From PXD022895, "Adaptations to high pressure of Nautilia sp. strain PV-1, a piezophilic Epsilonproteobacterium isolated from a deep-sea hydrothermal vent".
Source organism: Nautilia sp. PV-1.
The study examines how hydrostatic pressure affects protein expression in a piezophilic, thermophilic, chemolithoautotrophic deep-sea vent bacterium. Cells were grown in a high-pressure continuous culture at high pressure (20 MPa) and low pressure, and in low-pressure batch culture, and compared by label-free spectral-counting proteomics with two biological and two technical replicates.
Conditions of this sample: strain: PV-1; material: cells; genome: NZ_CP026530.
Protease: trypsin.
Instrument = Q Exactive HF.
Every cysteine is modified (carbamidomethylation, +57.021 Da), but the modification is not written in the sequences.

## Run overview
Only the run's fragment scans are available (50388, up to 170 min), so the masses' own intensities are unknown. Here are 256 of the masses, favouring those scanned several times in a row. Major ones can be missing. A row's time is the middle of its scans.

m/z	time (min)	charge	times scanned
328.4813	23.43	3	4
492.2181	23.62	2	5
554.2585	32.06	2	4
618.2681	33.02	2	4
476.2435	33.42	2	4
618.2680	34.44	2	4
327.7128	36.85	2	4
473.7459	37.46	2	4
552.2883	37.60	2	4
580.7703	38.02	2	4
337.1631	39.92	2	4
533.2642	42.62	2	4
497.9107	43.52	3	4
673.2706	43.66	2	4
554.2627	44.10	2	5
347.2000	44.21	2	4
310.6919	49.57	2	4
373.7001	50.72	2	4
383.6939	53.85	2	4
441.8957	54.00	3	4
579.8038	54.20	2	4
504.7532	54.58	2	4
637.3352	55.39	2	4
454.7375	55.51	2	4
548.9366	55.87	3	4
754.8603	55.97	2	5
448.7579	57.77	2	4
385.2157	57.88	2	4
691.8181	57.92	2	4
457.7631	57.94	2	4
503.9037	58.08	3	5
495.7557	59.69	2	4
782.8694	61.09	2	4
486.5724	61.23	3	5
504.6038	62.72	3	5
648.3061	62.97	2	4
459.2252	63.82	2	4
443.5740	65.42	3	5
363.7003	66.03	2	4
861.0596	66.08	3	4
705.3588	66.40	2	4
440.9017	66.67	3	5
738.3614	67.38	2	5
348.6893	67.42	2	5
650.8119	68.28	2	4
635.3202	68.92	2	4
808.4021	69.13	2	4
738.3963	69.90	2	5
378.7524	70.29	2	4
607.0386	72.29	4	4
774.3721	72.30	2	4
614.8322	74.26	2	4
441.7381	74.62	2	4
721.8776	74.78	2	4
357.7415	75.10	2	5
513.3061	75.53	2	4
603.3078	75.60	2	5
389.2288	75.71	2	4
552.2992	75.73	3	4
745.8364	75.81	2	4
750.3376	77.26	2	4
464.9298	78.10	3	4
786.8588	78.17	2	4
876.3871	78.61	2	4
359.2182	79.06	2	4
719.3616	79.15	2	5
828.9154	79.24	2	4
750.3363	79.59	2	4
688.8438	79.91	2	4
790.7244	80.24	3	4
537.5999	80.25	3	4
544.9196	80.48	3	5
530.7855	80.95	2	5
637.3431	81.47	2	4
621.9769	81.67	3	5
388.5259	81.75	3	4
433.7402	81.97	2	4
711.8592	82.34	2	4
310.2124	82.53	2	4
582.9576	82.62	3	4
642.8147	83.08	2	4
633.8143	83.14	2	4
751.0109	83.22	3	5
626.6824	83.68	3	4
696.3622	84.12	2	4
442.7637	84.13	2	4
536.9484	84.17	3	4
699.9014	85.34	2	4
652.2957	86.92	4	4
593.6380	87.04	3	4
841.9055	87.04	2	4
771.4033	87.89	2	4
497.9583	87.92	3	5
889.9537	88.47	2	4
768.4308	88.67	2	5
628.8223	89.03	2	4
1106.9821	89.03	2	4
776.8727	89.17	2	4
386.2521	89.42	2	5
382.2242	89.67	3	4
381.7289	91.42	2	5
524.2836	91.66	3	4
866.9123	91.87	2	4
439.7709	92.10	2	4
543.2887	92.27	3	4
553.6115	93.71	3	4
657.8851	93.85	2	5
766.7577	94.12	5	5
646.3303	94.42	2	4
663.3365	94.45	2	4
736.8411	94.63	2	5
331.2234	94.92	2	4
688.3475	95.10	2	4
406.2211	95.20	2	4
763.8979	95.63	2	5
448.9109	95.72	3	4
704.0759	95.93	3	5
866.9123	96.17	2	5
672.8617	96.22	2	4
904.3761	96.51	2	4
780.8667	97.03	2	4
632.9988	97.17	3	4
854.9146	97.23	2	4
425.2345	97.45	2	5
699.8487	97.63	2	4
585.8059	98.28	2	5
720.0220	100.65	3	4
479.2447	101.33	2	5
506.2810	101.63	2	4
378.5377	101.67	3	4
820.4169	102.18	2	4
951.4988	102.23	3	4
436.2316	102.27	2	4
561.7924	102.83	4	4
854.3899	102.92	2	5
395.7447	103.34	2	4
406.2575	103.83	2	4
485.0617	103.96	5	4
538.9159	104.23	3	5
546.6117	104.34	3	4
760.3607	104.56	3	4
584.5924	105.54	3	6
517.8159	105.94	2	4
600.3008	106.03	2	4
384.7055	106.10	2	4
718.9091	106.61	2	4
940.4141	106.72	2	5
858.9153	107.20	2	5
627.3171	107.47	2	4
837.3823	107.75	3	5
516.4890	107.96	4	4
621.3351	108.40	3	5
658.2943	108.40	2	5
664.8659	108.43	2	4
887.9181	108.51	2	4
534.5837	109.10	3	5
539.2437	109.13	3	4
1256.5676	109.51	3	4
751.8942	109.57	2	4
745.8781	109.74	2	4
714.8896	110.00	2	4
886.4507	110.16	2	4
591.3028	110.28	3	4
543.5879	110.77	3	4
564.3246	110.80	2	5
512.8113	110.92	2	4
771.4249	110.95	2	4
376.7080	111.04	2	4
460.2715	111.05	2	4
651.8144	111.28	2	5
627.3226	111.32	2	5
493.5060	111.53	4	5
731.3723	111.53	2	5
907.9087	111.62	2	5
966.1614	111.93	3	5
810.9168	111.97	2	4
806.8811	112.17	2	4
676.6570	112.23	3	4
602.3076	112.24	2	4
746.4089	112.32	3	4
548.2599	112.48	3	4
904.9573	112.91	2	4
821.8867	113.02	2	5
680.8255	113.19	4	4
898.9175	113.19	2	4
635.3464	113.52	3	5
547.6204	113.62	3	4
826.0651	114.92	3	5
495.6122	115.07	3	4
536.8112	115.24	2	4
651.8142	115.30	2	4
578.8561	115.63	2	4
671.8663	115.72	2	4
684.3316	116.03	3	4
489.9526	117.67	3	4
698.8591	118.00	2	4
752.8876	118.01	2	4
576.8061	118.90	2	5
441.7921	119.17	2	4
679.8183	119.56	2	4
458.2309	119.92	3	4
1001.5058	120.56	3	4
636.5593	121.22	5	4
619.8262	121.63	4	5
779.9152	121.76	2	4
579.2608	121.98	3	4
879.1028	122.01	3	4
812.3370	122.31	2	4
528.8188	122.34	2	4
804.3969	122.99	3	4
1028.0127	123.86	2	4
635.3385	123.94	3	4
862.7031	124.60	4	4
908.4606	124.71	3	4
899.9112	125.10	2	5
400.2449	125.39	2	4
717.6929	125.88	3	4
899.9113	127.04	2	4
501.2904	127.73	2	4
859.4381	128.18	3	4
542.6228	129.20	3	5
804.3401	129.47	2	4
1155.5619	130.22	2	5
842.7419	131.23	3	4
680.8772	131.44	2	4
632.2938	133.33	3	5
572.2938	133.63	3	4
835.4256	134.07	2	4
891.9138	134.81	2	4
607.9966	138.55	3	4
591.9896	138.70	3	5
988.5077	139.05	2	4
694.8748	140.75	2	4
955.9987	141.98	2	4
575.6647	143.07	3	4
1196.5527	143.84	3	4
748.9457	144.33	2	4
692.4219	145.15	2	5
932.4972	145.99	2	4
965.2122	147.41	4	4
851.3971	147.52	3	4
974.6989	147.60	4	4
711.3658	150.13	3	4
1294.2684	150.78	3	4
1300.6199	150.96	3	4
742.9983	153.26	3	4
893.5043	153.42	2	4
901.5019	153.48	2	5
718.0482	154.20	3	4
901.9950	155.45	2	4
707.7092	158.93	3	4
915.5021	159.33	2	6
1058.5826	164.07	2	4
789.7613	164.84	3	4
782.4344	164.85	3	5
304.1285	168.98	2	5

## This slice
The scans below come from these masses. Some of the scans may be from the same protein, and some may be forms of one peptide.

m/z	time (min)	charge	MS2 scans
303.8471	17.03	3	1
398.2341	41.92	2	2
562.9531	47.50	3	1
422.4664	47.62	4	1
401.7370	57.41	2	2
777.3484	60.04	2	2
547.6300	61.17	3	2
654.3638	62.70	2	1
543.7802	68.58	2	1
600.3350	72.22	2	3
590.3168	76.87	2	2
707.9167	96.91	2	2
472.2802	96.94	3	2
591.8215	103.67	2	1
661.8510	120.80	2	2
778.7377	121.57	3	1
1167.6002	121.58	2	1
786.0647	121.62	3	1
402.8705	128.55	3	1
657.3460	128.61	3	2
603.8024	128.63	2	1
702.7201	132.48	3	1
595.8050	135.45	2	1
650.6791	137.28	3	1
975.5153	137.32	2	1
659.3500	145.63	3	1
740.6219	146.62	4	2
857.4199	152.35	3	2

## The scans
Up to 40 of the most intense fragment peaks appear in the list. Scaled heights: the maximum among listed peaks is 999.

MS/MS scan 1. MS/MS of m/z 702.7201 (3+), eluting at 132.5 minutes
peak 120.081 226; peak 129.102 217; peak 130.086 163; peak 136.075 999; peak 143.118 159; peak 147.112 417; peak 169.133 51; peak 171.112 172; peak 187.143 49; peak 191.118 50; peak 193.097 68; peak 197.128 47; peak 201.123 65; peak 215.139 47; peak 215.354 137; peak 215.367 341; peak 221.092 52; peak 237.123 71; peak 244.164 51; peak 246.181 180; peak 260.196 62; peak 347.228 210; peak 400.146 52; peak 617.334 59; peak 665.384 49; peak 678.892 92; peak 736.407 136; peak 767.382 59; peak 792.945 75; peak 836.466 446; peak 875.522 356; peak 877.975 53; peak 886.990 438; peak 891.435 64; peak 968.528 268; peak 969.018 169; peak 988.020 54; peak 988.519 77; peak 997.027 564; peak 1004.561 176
Sequence: IGYTSLDEVIGRNDLITVK (0.99)
From: glutamate synthase (NADPH) (NAMH_1569, B9L6G9, Nautilia profundicola)
Matched peaks:
| m/z | ion |
|---|---|
| 129.102 | y1-H2O |
| 130.086 | y1-NH3 |
| 136.075 | Imm-Y |
| 143.118 | a2 |
| 147.112 | y1 |
| 171.112 | b2 |
| 187.143 | int IT-CO |
| 193.097 | int GY-CO |
| 197.128 | int IT-H2O |
| 201.123 | int SL |
| 215.139 | int IT |
| 221.092 | int GY |
| 246.181 | y2 |
| 347.228 | y3 |
| 617.334 | b6-H2O |
| 678.892 | y12^2+ |
| 736.407 | y13^2+ |
| 767.382 | b14^2+ |
| 792.945 | y14^2+ |
| 836.466 | y15^2+ |
| 886.990 | y16^2+ |
| 968.528 | y17^2+ |
| 988.020 | y18-H2O^2+ |
| 988.519 | y18-NH3^2+ |
| 997.027 | y18^2+ |

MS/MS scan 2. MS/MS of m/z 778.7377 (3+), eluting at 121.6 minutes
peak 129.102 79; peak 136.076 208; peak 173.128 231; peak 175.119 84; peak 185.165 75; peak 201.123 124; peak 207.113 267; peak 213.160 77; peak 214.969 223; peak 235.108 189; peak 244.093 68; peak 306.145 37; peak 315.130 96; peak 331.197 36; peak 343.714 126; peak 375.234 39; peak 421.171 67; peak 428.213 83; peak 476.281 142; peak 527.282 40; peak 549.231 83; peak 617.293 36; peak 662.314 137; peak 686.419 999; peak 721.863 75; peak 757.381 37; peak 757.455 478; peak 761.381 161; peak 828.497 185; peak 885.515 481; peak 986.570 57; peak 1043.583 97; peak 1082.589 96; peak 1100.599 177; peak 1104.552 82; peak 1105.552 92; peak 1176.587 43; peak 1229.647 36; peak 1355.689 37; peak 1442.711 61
Sequence: AYADQIVISGSEGGTGAAPITSIR (0.99)
From: glutamate synthase (NADPH) (NAMH_1569, B9L6G9, Nautilia profundicola)
Matched peaks:
| m/z | ion |
|---|---|
| 136.076 | Imm-Y |
| 173.128 | int IS-CO |
| 175.119 | y1 |
| 185.165 | int IV-CO |
| 201.123 | int IS |
| 207.113 | a2 |
| 213.160 | int IV |
| 235.108 | b2 |
| 244.093 | int DQ |
| 306.145 | b3 |
| 315.130 | int ADQ |
| 343.714 | y6^2+ |
| 375.234 | y3 |
| 421.171 | b4 |
| 428.213 | int ADQI |
| 476.281 | y4 |
| 549.231 | b5 |
| 662.314 | b6 |
| 686.419 | y6 |
| 721.863 | y16-H2O^2+ |
| 757.455 | y7 |
| 761.381 | b7 |
| 828.497 | y8 |
| 885.515 | y9 |
| 986.570 | y10 |
| 1043.583 | y11 |
| 1082.589 | y12-H2O |
| 1100.599 | y12 |
| 1105.552 | b11 |
| 1229.647 | y13 |
| 1355.689 | y15-H2O |
| 1442.711 | y16-H2O |

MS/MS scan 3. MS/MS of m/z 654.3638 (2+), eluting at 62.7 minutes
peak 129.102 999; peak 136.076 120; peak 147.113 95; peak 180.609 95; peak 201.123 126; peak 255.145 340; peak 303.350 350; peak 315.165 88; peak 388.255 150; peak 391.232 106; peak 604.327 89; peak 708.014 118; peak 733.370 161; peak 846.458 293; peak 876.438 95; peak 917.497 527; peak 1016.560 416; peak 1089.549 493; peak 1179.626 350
Sequence: KYVALETDGALK (0.99)
From: glutamate synthase (NADPH) (NAMH_1569, B9L6G9, Nautilia profundicola)
Matched peaks:
| m/z | ion |
|---|---|
| 129.102 | y1-H2O |
| 136.076 | Imm-Y |
| 147.113 | y1 |
| 388.255 | y4 |
| 391.232 | b3 |
| 604.327 | y6 |
| 733.370 | y7 |
| 846.458 | y8 |
| 917.497 | y9 |
| 1016.560 | y10 |
| 1179.626 | y11 |

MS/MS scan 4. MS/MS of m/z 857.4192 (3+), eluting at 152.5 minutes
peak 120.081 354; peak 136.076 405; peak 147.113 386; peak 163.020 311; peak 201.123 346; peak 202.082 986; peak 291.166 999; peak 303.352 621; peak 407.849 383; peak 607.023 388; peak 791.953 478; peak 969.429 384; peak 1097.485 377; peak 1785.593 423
Sequence: NSALFDIIGLSNEVQEECFIGSK (0.60)
From: glutamate synthase (NADPH) (NAMH_1569, B9L6G9, Nautilia profundicola), if the peptide is right
Matched peaks:
| m/z | ion |
|---|---|
| 120.081 | Imm-F |
| 147.113 | y1 |
| 201.123 | int LS |
| 202.082 | b2 |
| 291.166 | y3 |
| 969.429 | y8 |
| 1097.485 | y9 |

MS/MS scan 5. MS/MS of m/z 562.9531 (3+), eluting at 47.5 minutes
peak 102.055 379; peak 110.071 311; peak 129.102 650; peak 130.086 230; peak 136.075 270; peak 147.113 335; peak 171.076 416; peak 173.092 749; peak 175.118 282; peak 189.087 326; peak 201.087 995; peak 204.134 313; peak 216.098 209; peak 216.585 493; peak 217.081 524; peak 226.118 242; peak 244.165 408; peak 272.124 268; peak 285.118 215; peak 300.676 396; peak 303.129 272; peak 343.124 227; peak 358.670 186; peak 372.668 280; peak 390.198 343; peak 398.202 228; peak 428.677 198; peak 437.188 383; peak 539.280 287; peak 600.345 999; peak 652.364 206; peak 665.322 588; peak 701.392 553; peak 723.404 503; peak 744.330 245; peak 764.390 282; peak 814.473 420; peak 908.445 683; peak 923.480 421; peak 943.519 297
Sequence: KGEEYHEITPQVTR (0.90)
From: glutamate synthase (NADPH) (NAMH_1569, B9L6G9, Nautilia profundicola)
Matched peaks:
| m/z | ion |
|---|---|
| 102.055 | Imm-E |
| 110.071 | Imm-H |
| 136.075 | Imm-Y |
| 175.118 | y1 |
| 300.676 | y5^2+ |
| 372.668 | b6^2+ |
| 428.677 | b7-NH3^2+ |
| 437.188 | b7^2+ |
| 600.345 | y5 |
| 701.392 | y6 |
| 744.330 | b6 |
| 814.473 | y7 |
| 943.519 | y8 |

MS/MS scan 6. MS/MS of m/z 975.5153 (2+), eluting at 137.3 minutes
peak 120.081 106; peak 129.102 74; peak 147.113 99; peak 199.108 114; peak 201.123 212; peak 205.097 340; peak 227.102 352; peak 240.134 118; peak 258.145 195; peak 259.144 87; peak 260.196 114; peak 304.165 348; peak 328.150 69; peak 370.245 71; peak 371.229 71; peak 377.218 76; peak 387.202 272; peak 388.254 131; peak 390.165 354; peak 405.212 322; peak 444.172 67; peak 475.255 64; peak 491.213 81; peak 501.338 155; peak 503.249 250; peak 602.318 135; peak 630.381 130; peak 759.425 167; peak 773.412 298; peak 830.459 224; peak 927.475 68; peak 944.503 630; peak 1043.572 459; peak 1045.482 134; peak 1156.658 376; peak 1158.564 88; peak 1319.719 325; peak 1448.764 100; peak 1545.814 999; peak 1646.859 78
Sequence: FGVTPEYLVNAEEIQIK (0.99)
From: glutamate synthase (NADPH) (NAMH_1569, B9L6G9, Nautilia profundicola)
Matched peaks:
| m/z | ion |
|---|---|
| 120.081 | Imm-F |
| 129.102 | y1-H2O |
| 147.113 | y1 |
| 199.108 | int TP |
| 201.123 | int VT |
| 205.097 | b2 |
| 227.102 | int PE |
| 240.134 | int GVT-H2O |
| 258.145 | int GVT |
| 260.196 | y2 |
| 304.165 | b3 |
| 328.150 | int TPE |
| 370.245 | y3-H2O |
| 371.229 | y3-NH3 |
| 377.218 | a4 |
| 387.202 | b4-H2O |
| 388.254 | y3 |
| 390.165 | int PEY |
| 405.212 | b4 |
| 444.172 | int NAEE |
| 491.213 | int TPEY |
| 501.338 | y4 |
| 503.249 | int PEYL |
| 602.318 | int PEYLV |
| 630.381 | y5 |
| 759.425 | y6 |
| 773.412 | y13^2+ |
| 830.459 | y7 |
| 927.475 | y8-NH3 |
| 944.503 | y8 |
| 1043.572 | y9 |
| 1156.658 | y10 |
| 1319.719 | y11 |
| 1448.764 | y12 |
| 1545.814 | y13 |
| 1646.859 | y14 |

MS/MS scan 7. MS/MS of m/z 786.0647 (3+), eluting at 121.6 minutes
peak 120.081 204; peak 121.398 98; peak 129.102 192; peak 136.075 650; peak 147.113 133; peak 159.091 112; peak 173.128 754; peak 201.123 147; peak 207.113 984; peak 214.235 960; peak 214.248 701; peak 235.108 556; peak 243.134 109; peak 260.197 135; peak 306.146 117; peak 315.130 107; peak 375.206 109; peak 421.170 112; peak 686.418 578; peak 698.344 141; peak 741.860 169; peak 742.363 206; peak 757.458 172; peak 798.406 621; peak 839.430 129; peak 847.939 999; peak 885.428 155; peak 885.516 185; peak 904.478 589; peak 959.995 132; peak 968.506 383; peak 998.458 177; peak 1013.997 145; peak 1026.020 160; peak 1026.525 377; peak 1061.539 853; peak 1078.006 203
Sequence: AYADQIVISGSEGGTGAAPITSIR plus a sodium ion in place of a proton (+21.982 Da), site not determined (0.40)
From: glutamate synthase (NADPH) (NAMH_1569, B9L6G9, Nautilia profundicola), if the peptide is right
Matched peaks:
| m/z | ion |
|---|---|
| 136.075 | Imm-Y |
| 173.128 | int IS-CO |
| 201.123 | int IS |
| 207.113 | a2 |
| 235.108 | b2 |
| 306.146 | b3 |
| 315.130 | int ADQ |
| 421.170 | b4 |
| 686.418 | y6 |
| 698.344 | y15^2+ |
| 741.860 | y16^2+ |
| 742.363 | y16^2+ 13C |
| 757.458 | y7 |
| 798.406 | y17^2+ |
| 839.430 | y18-NH3^2+ |
| 847.939 | y18^2+ |
| 885.516 | y9 |
| 904.478 | y19^2+ |
| 959.995 | y20-NH3^2+ |
| 968.506 | y20^2+ |
| 1026.020 | y21^2+ |
| 1026.525 | y21^2+ 13C |
| 1061.539 | y22^2+ |

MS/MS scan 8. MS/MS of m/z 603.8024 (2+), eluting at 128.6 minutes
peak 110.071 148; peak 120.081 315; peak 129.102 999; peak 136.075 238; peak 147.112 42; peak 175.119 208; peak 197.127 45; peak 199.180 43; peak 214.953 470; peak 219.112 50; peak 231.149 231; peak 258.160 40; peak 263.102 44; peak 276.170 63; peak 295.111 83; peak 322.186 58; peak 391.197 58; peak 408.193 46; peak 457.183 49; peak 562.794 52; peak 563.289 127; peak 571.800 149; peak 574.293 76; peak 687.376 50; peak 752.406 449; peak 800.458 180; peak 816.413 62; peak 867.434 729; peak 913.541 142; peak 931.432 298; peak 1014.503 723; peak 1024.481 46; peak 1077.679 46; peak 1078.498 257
Sequence: KFDFSM(ox)IFR (0.99)
From: glutamate synthase (NADPH) (NAMH_1569, B9L6G9, Nautilia profundicola)
Matched peaks:
| m/z | ion |
|---|---|
| 120.081 | Imm-F |
| 175.119 | y1 |
| 258.160 | b2-H2O |
| 276.170 | b2 |
| 322.186 | y2 |
| 391.197 | b3 |
| 571.800 | precursor-CH4SO^2+ |
| 752.406 | y6-CH4SO |
| 816.413 | y6 |
| 867.434 | y7-CH4SO |
| 931.432 | y7 |
| 1014.503 | y8-CH4SO |
| 1078.498 | y8 |
Another precursor seems to contribute: YMILLGEVGGR (2+), giving b2 295.111, b3 408.193, y6 574.293, y7 687.376, y8 800.458, y9 913.541

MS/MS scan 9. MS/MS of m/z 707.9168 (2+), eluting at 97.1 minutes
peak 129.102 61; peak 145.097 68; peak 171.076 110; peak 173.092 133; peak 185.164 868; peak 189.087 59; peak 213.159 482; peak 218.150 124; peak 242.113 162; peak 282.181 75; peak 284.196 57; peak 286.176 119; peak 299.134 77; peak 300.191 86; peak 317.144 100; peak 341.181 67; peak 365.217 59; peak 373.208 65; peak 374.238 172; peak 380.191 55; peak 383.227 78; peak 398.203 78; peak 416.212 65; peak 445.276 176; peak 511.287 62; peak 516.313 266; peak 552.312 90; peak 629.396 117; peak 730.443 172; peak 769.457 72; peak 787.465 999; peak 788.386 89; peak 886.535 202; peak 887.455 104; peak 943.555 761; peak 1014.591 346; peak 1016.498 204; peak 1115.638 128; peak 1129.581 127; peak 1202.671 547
Sequence: LVSTAGVGTIAAGVAK (0.99)
From: glutamate synthase (NADPH) (NAMH_1569, B9L6G9, Nautilia profundicola)
Matched peaks:
| m/z | ion |
|---|---|
| 129.102 | y1-H2O |
| 145.097 | int TA-CO |
| 171.076 | int ST-H2O |
| 173.092 | int TA |
| 185.164 | a2 |
| 189.087 | int ST |
| 213.159 | b2 |
| 218.150 | y2 |
| 282.181 | b3-H2O |
| 286.176 | int TIA |
| 300.191 | b3 |
| 317.144 | int STAG |
| 374.238 | y4 |
| 383.227 | b4-H2O |
| 445.276 | y5 |
| 511.287 | b6-H2O |
| 516.313 | y6 |
| 629.396 | y7 |
| 730.443 | y8 |
| 769.457 | y9-H2O |
| 787.465 | y9 |
| 886.535 | y10 |
| 943.555 | y11 |
| 1014.591 | y12 |
| 1115.638 | y13 |
| 1202.671 | y14 |

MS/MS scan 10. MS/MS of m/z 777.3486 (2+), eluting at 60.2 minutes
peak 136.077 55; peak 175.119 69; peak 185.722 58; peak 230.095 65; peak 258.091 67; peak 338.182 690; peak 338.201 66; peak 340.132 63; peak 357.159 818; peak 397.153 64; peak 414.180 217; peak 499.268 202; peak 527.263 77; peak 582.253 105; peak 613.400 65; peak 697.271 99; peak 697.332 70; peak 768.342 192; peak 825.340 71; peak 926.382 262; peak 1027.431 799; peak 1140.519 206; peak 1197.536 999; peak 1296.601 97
Sequence: CPVGITTQDEDYR (0.99)
From: glutamate synthase (NADPH) (NAMH_1569, B9L6G9, Nautilia profundicola)
Matched peaks:
| m/z | ion |
|---|---|
| 136.077 | Imm-Y |
| 175.119 | y1 |
| 230.095 | a2 |
| 258.091 | b2 |
| 338.182 | y2 |
| 357.159 | b3 |
| 414.180 | b4 |
| 499.268 | a5 |
| 527.263 | b5 |
| 582.253 | y4 |
| 697.271 | y5 |
| 697.332 | y12^2+ |
| 768.342 | precursor-H2O^2+ |
| 825.340 | y6 |
| 926.382 | y7 |
| 1027.431 | y8 |
| 1140.519 | y9 |
| 1197.536 | y10 |
| 1296.601 | y11 |

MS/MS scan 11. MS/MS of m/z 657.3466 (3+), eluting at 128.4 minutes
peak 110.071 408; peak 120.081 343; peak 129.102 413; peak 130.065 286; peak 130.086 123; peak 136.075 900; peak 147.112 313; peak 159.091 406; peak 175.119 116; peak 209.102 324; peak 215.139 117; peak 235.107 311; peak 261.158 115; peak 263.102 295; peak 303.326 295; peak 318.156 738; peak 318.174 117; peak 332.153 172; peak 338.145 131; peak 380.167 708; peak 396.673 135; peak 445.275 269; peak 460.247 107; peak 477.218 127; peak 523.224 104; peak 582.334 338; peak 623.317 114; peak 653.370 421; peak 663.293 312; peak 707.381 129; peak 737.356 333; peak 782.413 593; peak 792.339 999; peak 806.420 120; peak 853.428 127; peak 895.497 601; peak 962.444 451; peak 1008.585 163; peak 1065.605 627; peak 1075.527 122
Sequence: HAGNPWEIGLIEAHNALK (0.99)
From: glutamate synthase (NADPH) (NAMH_1569, B9L6G9, Nautilia profundicola)
Matched peaks:
| m/z | ion |
|---|---|
| 110.071 | Imm-H |
| 129.102 | y1-H2O |
| 130.086 | y1-NH3 |
| 147.112 | y1 |
| 159.091 | Imm-W |
| 209.102 | b2 |
| 332.153 | b6^2+ |
| 338.145 | int EAH |
| 380.167 | b4 |
| 396.673 | b7^2+ |
| 445.275 | y4 |
| 477.218 | b5 |
| 582.334 | y5 |
| 653.370 | y6 |
| 663.293 | b6 |
| 782.413 | y7 |
| 792.339 | b7 |
| 895.497 | y8 |
| 962.444 | b9 |
| 1008.585 | y9 |
| 1065.605 | y10 |
| 1075.527 | b10 |

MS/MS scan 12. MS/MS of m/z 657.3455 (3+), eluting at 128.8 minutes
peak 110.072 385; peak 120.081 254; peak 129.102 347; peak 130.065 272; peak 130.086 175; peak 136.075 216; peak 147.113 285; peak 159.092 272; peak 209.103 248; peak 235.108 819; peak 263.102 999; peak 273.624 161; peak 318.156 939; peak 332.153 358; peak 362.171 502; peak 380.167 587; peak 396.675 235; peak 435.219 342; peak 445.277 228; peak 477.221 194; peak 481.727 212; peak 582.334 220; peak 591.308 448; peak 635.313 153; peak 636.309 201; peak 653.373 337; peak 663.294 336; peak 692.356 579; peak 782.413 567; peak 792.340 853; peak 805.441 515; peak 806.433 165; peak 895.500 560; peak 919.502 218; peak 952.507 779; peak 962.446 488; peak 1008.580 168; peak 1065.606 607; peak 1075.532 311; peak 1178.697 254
The same precursor as scan 11 and at about the same time. Recurring here: that scan's y1, y4, y5, y6, y7, y8, y9 and y10.
Sequence: HAGNPWEIGLIEAHNALK (0.99)
From: glutamate synthase (NADPH) (NAMH_1569, B9L6G9, Nautilia profundicola)
Matched peaks:
| m/z | ion |
|---|---|
| 110.072 | Imm-H |
| 129.102 | y1-H2O |
| 130.086 | y1-NH3 |
| 147.113 | y1 |
| 159.092 | Imm-W |
| 209.103 | b2 |
| 332.153 | b6^2+ |
| 380.167 | b4 |
| 396.675 | b7^2+ |
| 445.277 | y4 |
| 477.221 | b5 |
| 481.727 | b9^2+ |
| 582.334 | y5 |
| 653.373 | y6 |
| 663.294 | b6 |
| 782.413 | y7 |
| 792.340 | b7 |
| 895.500 | y8 |
| 962.446 | b9 |
| 1008.580 | y9 |
| 1065.606 | y10 |
| 1075.532 | b10 |
| 1178.697 | y11 |

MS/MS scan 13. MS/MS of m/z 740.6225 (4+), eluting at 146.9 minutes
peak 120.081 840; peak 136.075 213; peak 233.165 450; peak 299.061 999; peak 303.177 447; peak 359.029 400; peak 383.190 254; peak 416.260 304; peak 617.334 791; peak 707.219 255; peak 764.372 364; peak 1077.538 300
Sequence: FIGAAM(ox)SIGALSPEAHEILAEAM(ox)NSLGAR (0.60)
From: glutamate synthase (NADPH) (NAMH_1569, B9L6G9, Nautilia profundicola), if the peptide is right
Matched peaks:
| m/z | ion |
|---|---|
| 120.081 | Imm-F |
| 233.165 | a2 |
| 303.177 | y3 |
| 416.260 | y4 |
| 617.334 | y6 |
| 764.372 | y7 |

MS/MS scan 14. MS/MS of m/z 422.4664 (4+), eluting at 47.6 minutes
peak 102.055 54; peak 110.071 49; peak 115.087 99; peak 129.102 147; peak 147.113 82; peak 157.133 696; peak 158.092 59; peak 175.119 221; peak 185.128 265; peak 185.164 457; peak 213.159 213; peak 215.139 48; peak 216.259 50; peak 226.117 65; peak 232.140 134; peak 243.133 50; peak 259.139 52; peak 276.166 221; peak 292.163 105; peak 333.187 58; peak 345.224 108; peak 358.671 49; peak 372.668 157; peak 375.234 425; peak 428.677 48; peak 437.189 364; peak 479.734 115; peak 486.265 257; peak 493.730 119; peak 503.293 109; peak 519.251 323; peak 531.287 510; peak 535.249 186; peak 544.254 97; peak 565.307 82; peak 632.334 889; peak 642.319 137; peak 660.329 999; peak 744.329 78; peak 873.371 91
Same neutral mass as scan 5, at another charge and at about the same time. Recurring here: scan 5's b6, b6^2+, b7^2+ and y1.
Sequence: KGEEYHEITPQVTR (0.99)
From: glutamate synthase (NADPH) (NAMH_1569, B9L6G9, Nautilia profundicola)
Matched peaks:
| m/z | ion |
|---|---|
| 102.055 | Imm-E |
| 110.071 | Imm-H |
| 158.092 | y1-NH3 |
| 175.119 | y1 |
| 259.139 | y2-NH3 |
| 276.166 | y2 |
| 292.163 | y5-NH3^2+ |
| 372.668 | b6^2+ |
| 375.234 | y3 |
| 428.677 | b7-NH3^2+ |
| 437.189 | b7^2+ |
| 486.265 | y4-NH3 |
| 493.730 | b8^2+ |
| 503.293 | y4 |
| 535.249 | b9-H2O^2+ |
| 544.254 | b9^2+ |
| 744.329 | b6 |
| 873.371 | b7 |

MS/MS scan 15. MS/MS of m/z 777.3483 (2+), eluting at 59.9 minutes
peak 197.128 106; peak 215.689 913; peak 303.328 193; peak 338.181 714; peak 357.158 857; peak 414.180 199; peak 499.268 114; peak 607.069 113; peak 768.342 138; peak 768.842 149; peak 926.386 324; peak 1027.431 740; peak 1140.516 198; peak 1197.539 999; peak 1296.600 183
The same precursor as scan 10 and at about the same time. Shared peaks include that scan's b3, b4, y2, y7, y8, y9, y10 and y11.
Sequence: CPVGITTQDEDYR (0.99)
From: glutamate synthase (NADPH) (NAMH_1569, B9L6G9, Nautilia profundicola)
Matched peaks:
| m/z | ion |
|---|---|
| 197.128 | int PV |
| 338.181 | y2 |
| 357.158 | b3 |
| 414.180 | b4 |
| 768.342 | precursor-H2O^2+ |
| 768.842 | precursor-NH3^2+ |
| 926.386 | y7 |
| 1027.431 | y8 |
| 1140.516 | y9 |
| 1197.539 | y10 |
| 1296.600 | y11 |

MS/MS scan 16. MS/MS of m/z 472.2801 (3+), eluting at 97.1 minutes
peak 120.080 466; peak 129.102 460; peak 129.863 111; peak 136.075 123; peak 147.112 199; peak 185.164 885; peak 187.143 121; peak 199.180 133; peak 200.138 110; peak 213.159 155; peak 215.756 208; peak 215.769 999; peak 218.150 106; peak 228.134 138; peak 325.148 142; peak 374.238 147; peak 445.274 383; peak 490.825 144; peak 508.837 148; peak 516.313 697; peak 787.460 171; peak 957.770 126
Same neutral mass as scan 9, at another charge and at about the same time. Recurring here: scan 9's b2, y2, y4, y5, y6 and y9.
Sequence: LVSTAGVGTIAAGVAK (0.90)
From: glutamate synthase (NADPH) (NAMH_1569, B9L6G9, Nautilia profundicola)
Matched peaks:
| m/z | ion |
|---|---|
| 129.102 | y1-H2O |
| 147.112 | y1 |
| 185.164 | a2 |
| 200.138 | y2-H2O |
| 213.159 | b2 |
| 218.150 | y2 |
| 228.134 | int AGV |
| 374.238 | y4 |
| 445.274 | y5 |
| 516.313 | y6 |
| 787.460 | y9 |

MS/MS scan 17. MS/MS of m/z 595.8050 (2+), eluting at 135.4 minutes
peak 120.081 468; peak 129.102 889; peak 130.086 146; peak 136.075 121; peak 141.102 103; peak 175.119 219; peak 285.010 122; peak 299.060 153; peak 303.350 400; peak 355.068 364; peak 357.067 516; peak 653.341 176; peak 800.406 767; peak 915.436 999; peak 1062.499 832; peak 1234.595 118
Compared with scan 8, this peptide measures about 15.99 Da lighter. Shared peaks include that scan's y1. Shifted by that mass: scan 8's y6 to 800.406, y7 to 915.436, y8 to 1062.499.
Sequence: KFDFSMIFR (0.99)
From: glutamate synthase (NADPH) (NAMH_1569, B9L6G9, Nautilia profundicola)
Matched peaks:
| m/z | ion |
|---|---|
| 120.081 | Imm-F |
| 175.119 | y1 |
| 653.341 | y5 |
| 800.406 | y6 |
| 915.436 | y7 |
| 1062.499 | y8 |

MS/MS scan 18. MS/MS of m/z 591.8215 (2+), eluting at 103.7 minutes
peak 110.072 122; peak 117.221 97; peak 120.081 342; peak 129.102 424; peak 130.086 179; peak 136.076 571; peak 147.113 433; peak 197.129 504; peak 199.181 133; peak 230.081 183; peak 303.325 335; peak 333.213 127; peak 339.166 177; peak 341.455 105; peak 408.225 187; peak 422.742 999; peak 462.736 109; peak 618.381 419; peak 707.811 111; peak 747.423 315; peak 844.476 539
Sequence: (pyro)-QINPEATISVK (0.99)
From: glutamate synthase (NADPH) (NAMH_1569, B9L6G9, Nautilia profundicola)
Matched peaks:
| m/z | ion |
|---|---|
| 129.102 | y1-H2O |
| 130.086 | y1-NH3 |
| 147.113 | y1 |
| 197.129 | a2 |
| 333.213 | y3 |
| 339.166 | b3 |
| 422.742 | y8^2+ |
| 618.381 | y6 |
| 747.423 | y7 |
| 844.476 | y8 |

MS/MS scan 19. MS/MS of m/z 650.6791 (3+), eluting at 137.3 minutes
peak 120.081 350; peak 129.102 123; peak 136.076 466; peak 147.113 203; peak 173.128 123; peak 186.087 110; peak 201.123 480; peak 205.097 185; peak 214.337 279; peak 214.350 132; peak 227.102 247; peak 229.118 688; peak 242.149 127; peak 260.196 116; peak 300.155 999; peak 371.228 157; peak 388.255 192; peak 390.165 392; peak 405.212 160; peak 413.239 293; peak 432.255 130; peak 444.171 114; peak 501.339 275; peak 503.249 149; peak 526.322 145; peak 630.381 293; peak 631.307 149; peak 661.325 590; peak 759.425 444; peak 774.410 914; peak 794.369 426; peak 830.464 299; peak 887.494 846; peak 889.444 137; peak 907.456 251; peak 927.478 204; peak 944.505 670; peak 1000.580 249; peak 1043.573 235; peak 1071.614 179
Same neutral mass as scan 6, at another charge and at about the same time. Shared peaks include scan 6's y2, y3, y4, y5, y6, y7, y8 and y9.
Sequence: FGVTPEYLVNAEEIQIK (0.99)
From: glutamate synthase (NADPH) (NAMH_1569, B9L6G9, Nautilia profundicola)
Matched peaks:
| m/z | ion |
|---|---|
| 120.081 | Imm-F |
| 129.102 | y1-H2O |
| 136.076 | Imm-Y |
| 147.113 | y1 |
| 173.128 | int VT-CO |
| 186.087 | int NA |
| 201.123 | int VT |
| 205.097 | b2 |
| 227.102 | int PE |
| 242.149 | int IQ |
| 260.196 | y2 |
| 371.228 | y3-NH3 |
| 388.255 | y3 |
| 390.165 | int PEY |
| 405.212 | b4 |
| 444.171 | int NAEE |
| 501.339 | y4 |
| 503.249 | int PEYL |
| 630.381 | y5 |
| 631.307 | b6 |
| 759.425 | y6 |
| 794.369 | b7 |
| 830.464 | y7 |
| 889.444 | b8-H2O |
| 907.456 | b8 |
| 927.478 | y8-NH3 |
| 944.505 | y8 |
| 1043.573 | y9 |

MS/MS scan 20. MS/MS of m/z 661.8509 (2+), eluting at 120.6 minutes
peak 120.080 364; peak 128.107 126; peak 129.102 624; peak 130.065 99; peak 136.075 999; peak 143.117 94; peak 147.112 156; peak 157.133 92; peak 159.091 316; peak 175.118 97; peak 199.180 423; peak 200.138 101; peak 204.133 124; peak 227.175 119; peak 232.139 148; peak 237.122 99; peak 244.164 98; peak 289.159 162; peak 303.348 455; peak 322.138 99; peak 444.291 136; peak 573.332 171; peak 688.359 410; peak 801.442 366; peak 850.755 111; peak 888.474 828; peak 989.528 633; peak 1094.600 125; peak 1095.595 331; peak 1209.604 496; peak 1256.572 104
Sequence: IGYTSLDEVIGR (0.99)
From: glutamate synthase (NADPH) (NAMH_1569, B9L6G9, Nautilia profundicola)
Matched peaks:
| m/z | ion |
|---|---|
| 136.075 | Imm-Y |
| 143.117 | a2 |
| 175.118 | y1 |
| 232.139 | y2 |
| 322.138 | int GYT |
| 444.291 | y4 |
| 573.332 | y5 |
| 688.359 | y6 |
| 801.442 | y7 |
| 888.474 | y8 |
| 989.528 | y9 |
| 1209.604 | y11 |

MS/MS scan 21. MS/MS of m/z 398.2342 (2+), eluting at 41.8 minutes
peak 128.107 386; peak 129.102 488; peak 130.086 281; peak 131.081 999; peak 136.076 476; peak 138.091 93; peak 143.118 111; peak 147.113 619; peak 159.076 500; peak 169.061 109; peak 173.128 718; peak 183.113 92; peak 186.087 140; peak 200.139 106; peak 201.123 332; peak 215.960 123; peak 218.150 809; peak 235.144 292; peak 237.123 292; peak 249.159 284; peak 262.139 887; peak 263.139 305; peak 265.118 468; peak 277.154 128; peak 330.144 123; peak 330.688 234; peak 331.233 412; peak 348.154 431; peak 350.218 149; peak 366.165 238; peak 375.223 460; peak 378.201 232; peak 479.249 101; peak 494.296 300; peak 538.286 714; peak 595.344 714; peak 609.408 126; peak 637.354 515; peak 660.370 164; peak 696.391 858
Sequence: VTTYIAK (0.99)
From: glutamate synthase (NADPH) (NAMH_1569, B9L6G9, Nautilia profundicola)
Matched peaks:
| m/z | ion |
|---|---|
| 129.102 | y1-H2O |
| 130.086 | y1-NH3 |
| 136.076 | Imm-Y |
| 147.113 | y1 |
| 173.128 | a2 |
| 183.113 | b2-H2O |
| 200.139 | y2-H2O |
| 201.123 | b2 |
| 218.150 | y2 |
| 331.233 | y3 |
| 348.154 | int TTY-H2O |
| 366.165 | int TTY |
| 378.201 | int TYI |
| 479.249 | int TTYI |
| 494.296 | y4 |
| 595.344 | y5 |
| 696.391 | y6 |

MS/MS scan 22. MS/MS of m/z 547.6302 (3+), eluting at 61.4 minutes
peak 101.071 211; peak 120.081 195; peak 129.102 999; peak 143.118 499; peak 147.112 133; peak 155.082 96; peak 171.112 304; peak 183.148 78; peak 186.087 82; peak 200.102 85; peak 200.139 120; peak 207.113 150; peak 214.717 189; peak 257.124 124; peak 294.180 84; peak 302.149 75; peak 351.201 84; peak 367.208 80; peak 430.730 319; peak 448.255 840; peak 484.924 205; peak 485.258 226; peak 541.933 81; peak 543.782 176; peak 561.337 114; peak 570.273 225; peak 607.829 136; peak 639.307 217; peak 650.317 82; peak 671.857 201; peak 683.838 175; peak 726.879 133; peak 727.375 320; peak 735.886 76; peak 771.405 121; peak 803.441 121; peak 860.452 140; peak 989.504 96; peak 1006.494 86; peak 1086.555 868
Sequence: VAQGAKPGEGGQLPGFK (0.99)
From: glutamate synthase (NADPH) (NAMH_1569, B9L6G9, Nautilia profundicola)
Matched peaks:
| m/z | ion |
|---|---|
| 101.071 | Imm-Q |
| 120.081 | Imm-F |
| 129.102 | y1-H2O |
| 143.118 | a2 |
| 147.112 | y1 |
| 155.082 | int PG |
| 171.112 | b2 |
| 186.087 | int QG |
| 200.102 | int AQ |
| 200.139 | int AK |
| 257.124 | int AQG |
| 294.180 | y2 |
| 302.149 | int PGF |
| 351.201 | y3 |
| 448.255 | y4 |
| 543.782 | y11^2+ |
| 561.337 | y5 |
| 607.829 | y12^2+ |
| 671.857 | y14^2+ |
| 726.879 | y15-H2O^2+ |
| 727.375 | y15-NH3^2+ |
| 735.886 | y15^2+ |
| 771.405 | y16^2+ |
| 803.441 | y8 |
| 989.504 | y10 |
| 1086.555 | y11 |

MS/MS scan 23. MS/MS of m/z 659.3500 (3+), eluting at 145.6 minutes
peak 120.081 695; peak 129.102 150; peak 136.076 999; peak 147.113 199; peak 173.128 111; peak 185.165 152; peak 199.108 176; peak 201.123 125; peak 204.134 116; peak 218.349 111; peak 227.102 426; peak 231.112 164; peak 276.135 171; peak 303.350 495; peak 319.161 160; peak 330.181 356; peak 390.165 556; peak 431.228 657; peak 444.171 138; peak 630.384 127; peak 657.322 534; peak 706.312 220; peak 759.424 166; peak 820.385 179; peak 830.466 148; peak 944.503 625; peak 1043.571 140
Relative to scan 6, this peptide measures about 26.01 Da heavier. Recurring here: that scan's y1, y5, y6, y7, y8 and y9. Moved by the same mass: that scan's b2 to 231.112, b3 to 330.181, b4 to 431.228.
Sequence: (+26)-FGVTPEYLVNAEEIQIK (0.90)
From: glutamate synthase (NADPH) (NAMH_1569, B9L6G9, Nautilia profundicola)
Matched peaks:
| m/z | ion |
|---|---|
| 120.081 | Imm-F |
| 129.102 | y1-H2O |
| 136.076 | Imm-Y |
| 147.113 | y1 |
| 173.128 | int VT-CO |
| 199.108 | int TP |
| 201.123 | int VT |
| 227.102 | int PE |
| 231.112 | b2 |
| 330.181 | b3 |
| 390.165 | int PEY |
| 431.228 | b4 |
| 444.171 | int NAEE |
| 630.384 | y5 |
| 657.322 | b6 |
| 759.424 | y6 |
| 820.385 | b7 |
| 830.466 | y7 |
| 944.503 | y8 |
| 1043.571 | y9 |

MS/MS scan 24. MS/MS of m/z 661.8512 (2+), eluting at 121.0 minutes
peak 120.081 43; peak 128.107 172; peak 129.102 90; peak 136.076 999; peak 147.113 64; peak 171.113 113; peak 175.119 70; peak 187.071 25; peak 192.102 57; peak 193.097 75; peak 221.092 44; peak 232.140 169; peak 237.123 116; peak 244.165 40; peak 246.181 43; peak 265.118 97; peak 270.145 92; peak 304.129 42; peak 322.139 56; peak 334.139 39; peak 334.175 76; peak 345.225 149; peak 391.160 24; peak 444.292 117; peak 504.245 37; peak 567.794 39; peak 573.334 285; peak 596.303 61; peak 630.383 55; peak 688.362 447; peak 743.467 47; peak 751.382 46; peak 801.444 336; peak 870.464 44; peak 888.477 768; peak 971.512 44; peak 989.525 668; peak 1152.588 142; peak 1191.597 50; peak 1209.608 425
Same precursor as scan 20 and at about the same time. The peaks in common include scan 20's y2, y4, y5, y6, y7, y8, y9 and y11.
Sequence: IGYTSLDEVIGR (0.99)
From: glutamate synthase (NADPH) (NAMH_1569, B9L6G9, Nautilia profundicola)
Matched peaks:
| m/z | ion |
|---|---|
| 136.076 | Imm-Y |
| 171.113 | b2 |
| 175.119 | y1 |
| 193.097 | int GY-CO |
| 221.092 | int GY |
| 232.140 | y2 |
| 237.123 | int YT-CO |
| 265.118 | int YT |
| 304.129 | int GYT-H2O |
| 322.139 | int GYT |
| 334.175 | b3 |
| 345.225 | y3 |
| 444.292 | y4 |
| 504.245 | b5-H2O |
| 567.794 | y10-H2O^2+ |
| 573.334 | y5 |
| 596.303 | y11-H2O^2+ |
| 688.362 | y6 |
| 801.444 | y7 |
| 870.464 | y8-H2O |
| 888.477 | y8 |
| 971.512 | y9-H2O |
| 989.525 | y9 |
| 1152.588 | y10 |
| 1191.597 | y11-H2O |
| 1209.608 | y11 |

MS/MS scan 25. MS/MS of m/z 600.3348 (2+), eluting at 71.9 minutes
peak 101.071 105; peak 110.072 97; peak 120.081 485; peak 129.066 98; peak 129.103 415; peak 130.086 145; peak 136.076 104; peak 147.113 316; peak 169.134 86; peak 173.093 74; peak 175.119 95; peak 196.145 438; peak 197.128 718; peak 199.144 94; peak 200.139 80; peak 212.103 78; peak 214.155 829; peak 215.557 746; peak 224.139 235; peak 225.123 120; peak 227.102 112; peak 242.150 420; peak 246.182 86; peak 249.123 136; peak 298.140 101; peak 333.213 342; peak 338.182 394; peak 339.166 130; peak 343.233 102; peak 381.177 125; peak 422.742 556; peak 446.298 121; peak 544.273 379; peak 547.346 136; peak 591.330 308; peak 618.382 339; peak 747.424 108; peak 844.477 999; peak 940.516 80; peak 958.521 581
Relative to scan 18, this peptide measures about 17.03 Da heavier. The peaks in common include scan 18's y1, y3, y6, y7, y8 and y8^2+.
Sequence: QINPEATISVK (0.99)
From: glutamate synthase (NADPH) (NAMH_1569, B9L6G9, Nautilia profundicola)
Matched peaks:
| m/z | ion |
|---|---|
| 101.071 | a1 |
| 129.103 | y1-H2O |
| 130.086 | y1-NH3 |
| 147.113 | y1 |
| 173.093 | int AT |
| 212.103 | int NP |
| 214.155 | a2 |
| 224.139 | b2-H2O |
| 225.123 | b2-NH3 |
| 227.102 | int PE |
| 242.150 | b2 |
| 246.182 | y2 |
| 298.140 | int PEA |
| 333.213 | y3 |
| 338.182 | b3-H2O |
| 339.166 | b3-NH3 |
| 422.742 | y8^2+ |
| 446.298 | y4 |
| 547.346 | y5 |
| 591.330 | precursor-H2O^2+ |
| 618.382 | y6 |
| 747.424 | y7 |
| 844.477 | y8 |
| 940.516 | y9-H2O |
| 958.521 | y9 |

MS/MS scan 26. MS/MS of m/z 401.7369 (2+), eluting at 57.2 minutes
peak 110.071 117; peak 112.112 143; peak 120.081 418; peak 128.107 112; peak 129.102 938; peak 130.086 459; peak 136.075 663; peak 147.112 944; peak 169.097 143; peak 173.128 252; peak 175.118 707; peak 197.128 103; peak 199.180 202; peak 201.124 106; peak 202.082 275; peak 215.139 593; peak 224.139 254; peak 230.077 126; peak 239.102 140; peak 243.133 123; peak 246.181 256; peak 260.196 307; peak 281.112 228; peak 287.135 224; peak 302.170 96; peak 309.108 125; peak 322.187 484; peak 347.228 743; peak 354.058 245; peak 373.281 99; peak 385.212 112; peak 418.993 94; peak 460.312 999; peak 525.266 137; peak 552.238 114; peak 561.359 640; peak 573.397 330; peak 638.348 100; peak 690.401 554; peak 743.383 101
Against scan 1, the neutral mass is about 1303.68 Da lighter. Recurring here: scan 1's y1, y2 and y3.
Sequence: NDLITVK (0.90)
From: glutamate synthase (NADPH) (NAMH_1569, B9L6G9, Nautilia profundicola)
Matched peaks:
| m/z | ion |
|---|---|
| 129.102 | y1-H2O |
| 130.086 | y1-NH3 |
| 147.112 | y1 |
| 202.082 | a2 |
| 230.077 | b2 |
| 246.181 | y2 |
| 347.228 | y3 |
| 460.312 | y4 |
| 573.397 | y5 |
| 638.348 | b6-H2O |

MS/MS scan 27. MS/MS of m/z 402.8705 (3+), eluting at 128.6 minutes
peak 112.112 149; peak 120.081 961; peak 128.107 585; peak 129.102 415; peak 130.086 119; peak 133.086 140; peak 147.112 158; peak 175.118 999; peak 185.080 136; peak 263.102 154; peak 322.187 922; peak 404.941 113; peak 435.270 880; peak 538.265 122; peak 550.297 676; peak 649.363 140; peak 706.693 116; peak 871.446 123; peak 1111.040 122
Sequence: KFDFSM(ox)IFR (0.99)
From: glutamate synthase (NADPH) (NAMH_1569, B9L6G9, Nautilia profundicola)
Matched peaks:
| m/z | ion |
|---|---|
| 120.081 | Imm-F |
| 175.118 | y1 |
| 263.102 | int FD |
| 322.187 | y2 |
| 435.270 | y3 |
| 538.265 | b4 |

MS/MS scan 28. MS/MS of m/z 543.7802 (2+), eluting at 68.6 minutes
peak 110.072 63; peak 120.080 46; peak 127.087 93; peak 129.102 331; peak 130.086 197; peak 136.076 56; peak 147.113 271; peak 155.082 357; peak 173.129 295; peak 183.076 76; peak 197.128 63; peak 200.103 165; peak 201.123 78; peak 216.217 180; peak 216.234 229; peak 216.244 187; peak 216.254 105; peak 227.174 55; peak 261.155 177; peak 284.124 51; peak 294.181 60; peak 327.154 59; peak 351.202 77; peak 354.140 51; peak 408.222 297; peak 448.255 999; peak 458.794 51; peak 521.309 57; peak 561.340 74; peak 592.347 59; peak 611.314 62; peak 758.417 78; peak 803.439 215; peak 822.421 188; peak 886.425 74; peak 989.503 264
Against scan 22, the neutral mass is about 554.32 Da lighter. Shared peaks include that scan's y1, y2, y3, y4, y5, y8 and y10.
Sequence: PGEGGQLPGFK (0.99)
From: glutamate synthase (NADPH) (NAMH_1569, B9L6G9, Nautilia profundicola)
Matched peaks:
| m/z | ion |
|---|---|
| 120.080 | Imm-F |
| 127.087 | a2 |
| 129.102 | y1-H2O |
| 130.086 | y1-NH3 |
| 147.113 | y1 |
| 155.082 | b2 |
| 284.124 | b3 |
| 294.181 | y2 |
| 351.202 | y3 |
| 448.255 | y4 |
| 561.340 | y5 |
| 803.439 | y8 |
| 989.503 | y10 |

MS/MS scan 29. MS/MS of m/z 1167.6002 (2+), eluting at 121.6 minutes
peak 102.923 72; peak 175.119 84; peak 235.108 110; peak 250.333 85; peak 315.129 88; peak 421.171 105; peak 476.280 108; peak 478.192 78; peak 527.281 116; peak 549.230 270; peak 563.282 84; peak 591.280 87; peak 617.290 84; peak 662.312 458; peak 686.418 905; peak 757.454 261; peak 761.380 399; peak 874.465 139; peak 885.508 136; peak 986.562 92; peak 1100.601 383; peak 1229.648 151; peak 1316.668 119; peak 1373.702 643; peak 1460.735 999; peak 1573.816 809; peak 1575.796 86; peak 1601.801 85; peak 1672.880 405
The same neutral mass as scan 2, in a different charge state and at about the same time. Recurring here: that scan's y1, y4, y6, y7, y9, y10, y12 and y13.
Sequence: AYADQIVISGSEGGTGAAPITSIR (0.99)
From: glutamate synthase (NADPH) (NAMH_1569, B9L6G9, Nautilia profundicola)
Matched peaks:
| m/z | ion |
|---|---|
| 175.119 | y1 |
| 235.108 | b2 |
| 315.129 | int ADQ |
| 421.171 | b4 |
| 476.280 | y4 |
| 478.192 | int YADQ |
| 549.230 | b5 |
| 662.312 | b6 |
| 686.418 | y6 |
| 757.454 | y7 |
| 761.380 | b7 |
| 874.465 | b8 |
| 885.508 | y9 |
| 986.562 | y10 |
| 1100.601 | y12 |
| 1229.648 | y13 |
| 1316.668 | y14 |
| 1373.702 | y15 |
| 1460.735 | y16 |
| 1573.816 | y17 |
| 1672.880 | y18 |

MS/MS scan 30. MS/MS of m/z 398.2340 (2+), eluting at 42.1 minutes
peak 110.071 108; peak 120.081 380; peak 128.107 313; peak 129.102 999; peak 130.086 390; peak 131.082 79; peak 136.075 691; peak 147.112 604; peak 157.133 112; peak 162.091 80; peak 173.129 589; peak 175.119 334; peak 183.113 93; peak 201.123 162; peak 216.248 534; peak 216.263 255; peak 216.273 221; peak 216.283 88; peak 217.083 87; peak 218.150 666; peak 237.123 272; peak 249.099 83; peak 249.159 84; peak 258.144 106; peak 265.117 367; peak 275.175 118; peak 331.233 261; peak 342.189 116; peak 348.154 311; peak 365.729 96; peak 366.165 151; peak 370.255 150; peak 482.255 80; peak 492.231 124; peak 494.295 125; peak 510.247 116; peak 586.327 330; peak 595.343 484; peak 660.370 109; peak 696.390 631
Same precursor as scan 21 and at about the same time. The peaks in common include that scan's b2, y1, y2, y3, y4, y5 and y6.
Sequence: VTTYIAK (0.99)
From: glutamate synthase (NADPH) (NAMH_1569, B9L6G9, Nautilia profundicola)
Matched peaks:
| m/z | ion |
|---|---|
| 129.102 | y1-H2O |
| 130.086 | y1-NH3 |
| 136.075 | Imm-Y |
| 147.112 | y1 |
| 173.129 | a2 |
| 183.113 | b2-H2O |
| 201.123 | b2 |
| 218.150 | y2 |
| 237.123 | int TY-CO |
| 265.117 | int TY |
| 331.233 | y3 |
| 348.154 | int TTY-H2O |
| 366.165 | int TTY |
| 494.295 | y4 |
| 595.343 | y5 |
| 696.390 | y6 |

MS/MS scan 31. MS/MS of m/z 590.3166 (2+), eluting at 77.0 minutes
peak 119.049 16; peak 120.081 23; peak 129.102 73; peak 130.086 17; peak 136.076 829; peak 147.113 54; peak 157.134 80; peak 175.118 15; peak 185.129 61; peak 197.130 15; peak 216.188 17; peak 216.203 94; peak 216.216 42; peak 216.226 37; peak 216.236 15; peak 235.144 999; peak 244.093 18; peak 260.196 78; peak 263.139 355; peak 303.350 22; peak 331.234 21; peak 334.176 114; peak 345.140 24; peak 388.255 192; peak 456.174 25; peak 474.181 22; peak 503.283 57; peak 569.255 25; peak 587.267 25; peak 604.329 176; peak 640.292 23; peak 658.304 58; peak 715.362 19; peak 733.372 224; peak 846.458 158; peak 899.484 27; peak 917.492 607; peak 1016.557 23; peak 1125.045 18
Relative to scan 3, the neutral mass is about 128.09 Da lighter. Shared peaks include scan 3's y1, y4, y6, y7, y8, y9 and y10. Moved by the same mass: scan 3's b3 to 263.139 (b2 here).
Sequence: YVALETDGALK (0.99)
From: glutamate synthase (NADPH) (NAMH_1569, B9L6G9, Nautilia profundicola)
Matched peaks:
| m/z | ion |
|---|---|
| 129.102 | y1-H2O |
| 130.086 | y1-NH3 |
| 136.076 | Imm-Y |
| 147.113 | y1 |
| 157.134 | int AL-CO |
| 185.129 | int AL |
| 235.144 | a2 |
| 244.093 | int DGA |
| 260.196 | y2 |
| 263.139 | b2 |
| 331.234 | y3 |
| 334.176 | b3 |
| 345.140 | int TDGA |
| 388.255 | y4 |
| 503.283 | y5 |
| 604.329 | y6 |
| 715.362 | y7-H2O |
| 733.372 | y7 |
| 846.458 | y8 |
| 899.484 | y9-H2O |
| 917.492 | y9 |
| 1016.557 | y10 |

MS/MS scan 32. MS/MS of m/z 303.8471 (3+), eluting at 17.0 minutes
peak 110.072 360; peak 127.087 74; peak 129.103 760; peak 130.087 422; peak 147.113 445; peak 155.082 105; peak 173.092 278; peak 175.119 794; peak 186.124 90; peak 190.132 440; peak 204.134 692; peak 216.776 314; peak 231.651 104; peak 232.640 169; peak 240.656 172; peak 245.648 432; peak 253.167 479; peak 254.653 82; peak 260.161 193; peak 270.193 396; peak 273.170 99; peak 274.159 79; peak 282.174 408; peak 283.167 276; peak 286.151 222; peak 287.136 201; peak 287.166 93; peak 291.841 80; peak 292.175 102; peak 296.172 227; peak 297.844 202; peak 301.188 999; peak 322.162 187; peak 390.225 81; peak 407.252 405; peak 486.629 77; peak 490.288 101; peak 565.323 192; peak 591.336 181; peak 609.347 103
Sequence: LRHTTPGK (0.99)
From: glutamate synthase (NADPH) (NAMH_1569, B9L6G9, Nautilia profundicola)
Matched peaks:
| m/z | ion |
|---|---|
| 110.072 | Imm-H |
| 127.087 | b2-NH3^2+ |
| 129.103 | y1-H2O |
| 130.087 | y1-NH3 |
| 147.113 | y1 |
| 155.082 | int PG |
| 186.124 | y2-H2O |
| 204.134 | y2 |
| 245.648 | b4-H2O^2+ |
| 253.167 | b2-NH3 |
| 254.653 | b4^2+ |
| 270.193 | b2 |
| 296.172 | b5-H2O^2+ |
| 297.844 | precursor-H2O^3+ |
| 301.188 | y3 |
| 390.225 | b3-NH3 |
| 407.252 | b3 |
| 490.288 | b4-H2O |
| 591.336 | b5-H2O |
| 609.347 | b5 |

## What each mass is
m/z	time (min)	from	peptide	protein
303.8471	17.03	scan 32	LRHTTPGK	glutamate synthase (NADPH) (B9L6G9)
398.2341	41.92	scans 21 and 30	VTTYIAK	glutamate synthase (NADPH) (B9L6G9)
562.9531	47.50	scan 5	KGEEYHEITPQVTR	glutamate synthase (NADPH) (B9L6G9)
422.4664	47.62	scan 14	KGEEYHEITPQVTR	glutamate synthase (NADPH) (B9L6G9)
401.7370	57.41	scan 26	NDLITVK	glutamate synthase (NADPH) (B9L6G9)
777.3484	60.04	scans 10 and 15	CPVGITTQDEDYR	glutamate synthase (NADPH) (B9L6G9)
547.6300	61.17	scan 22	VAQGAKPGEGGQLPGFK	glutamate synthase (NADPH) (B9L6G9)
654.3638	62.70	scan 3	KYVALETDGALK	glutamate synthase (NADPH) (B9L6G9)
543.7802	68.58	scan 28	PGEGGQLPGFK	glutamate synthase (NADPH) (B9L6G9)
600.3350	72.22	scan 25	QINPEATISVK	glutamate synthase (NADPH) (B9L6G9)
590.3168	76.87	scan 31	YVALETDGALK	glutamate synthase (NADPH) (B9L6G9)
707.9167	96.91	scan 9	LVSTAGVGTIAAGVAK	glutamate synthase (NADPH) (B9L6G9)
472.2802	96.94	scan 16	LVSTAGVGTIAAGVAK	glutamate synthase (NADPH) (B9L6G9)
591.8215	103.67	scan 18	(pyro)-QINPEATISVK	glutamate synthase (NADPH) (B9L6G9)
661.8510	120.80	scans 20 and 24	IGYTSLDEVIGR	glutamate synthase (NADPH) (B9L6G9)
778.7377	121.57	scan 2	AYADQIVISGSEGGTGAAPITSIR	glutamate synthase (NADPH) (B9L6G9)
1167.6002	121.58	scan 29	AYADQIVISGSEGGTGAAPITSIR	glutamate synthase (NADPH) (B9L6G9)
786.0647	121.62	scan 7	AYADQIVISGSEGGTGAAPITSIR plus a sodium ion in place of a proton (+21.982 Da), site not determined (only a guess)	glutamate synthase (NADPH) (B9L6G9), if the peptide is right
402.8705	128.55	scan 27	KFDFSM(ox)IFR	glutamate synthase (NADPH) (B9L6G9)
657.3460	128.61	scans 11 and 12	HAGNPWEIGLIEAHNALK	glutamate synthase (NADPH) (B9L6G9)
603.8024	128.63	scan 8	KFDFSM(ox)IFR	glutamate synthase (NADPH) (B9L6G9)
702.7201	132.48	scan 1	IGYTSLDEVIGRNDLITVK	glutamate synthase (NADPH) (B9L6G9)
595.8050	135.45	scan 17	KFDFSMIFR	glutamate synthase (NADPH) (B9L6G9)
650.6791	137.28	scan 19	FGVTPEYLVNAEEIQIK	glutamate synthase (NADPH) (B9L6G9)
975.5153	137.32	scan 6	FGVTPEYLVNAEEIQIK	glutamate synthase (NADPH) (B9L6G9)
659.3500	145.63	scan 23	(+26)-FGVTPEYLVNAEEIQIK	glutamate synthase (NADPH) (B9L6G9)
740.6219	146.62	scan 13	FIGAAM(ox)SIGALSPEAHEILAEAM(ox)NSLGAR (uncertain)	glutamate synthase (NADPH) (B9L6G9), if the peptide is right
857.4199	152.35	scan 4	NSALFDIIGLSNEVQEECFIGSK (uncertain)	glutamate synthase (NADPH) (B9L6G9), if the peptide is right

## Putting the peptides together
- Scans 1, 2, 3, 5, 6, 8, 9, 10, 11, 12, 14, 15, 16, 17, 18, 19, 20, 21, 22, 23, 24, 25, 26, 27, 28, 29, 30, 31 and 32: 17 peptides of glutamate synthase (NADPH) (NAMH_1569, B9L6G9, Nautilia profundicola). These scans cover residues 783-796, 910-958, 984-1052, 1058-1069, 1108-1120, 1148-1166 and 1173-1181 of its 1458 residues. Scans 4, 7 and 13 may belong here too.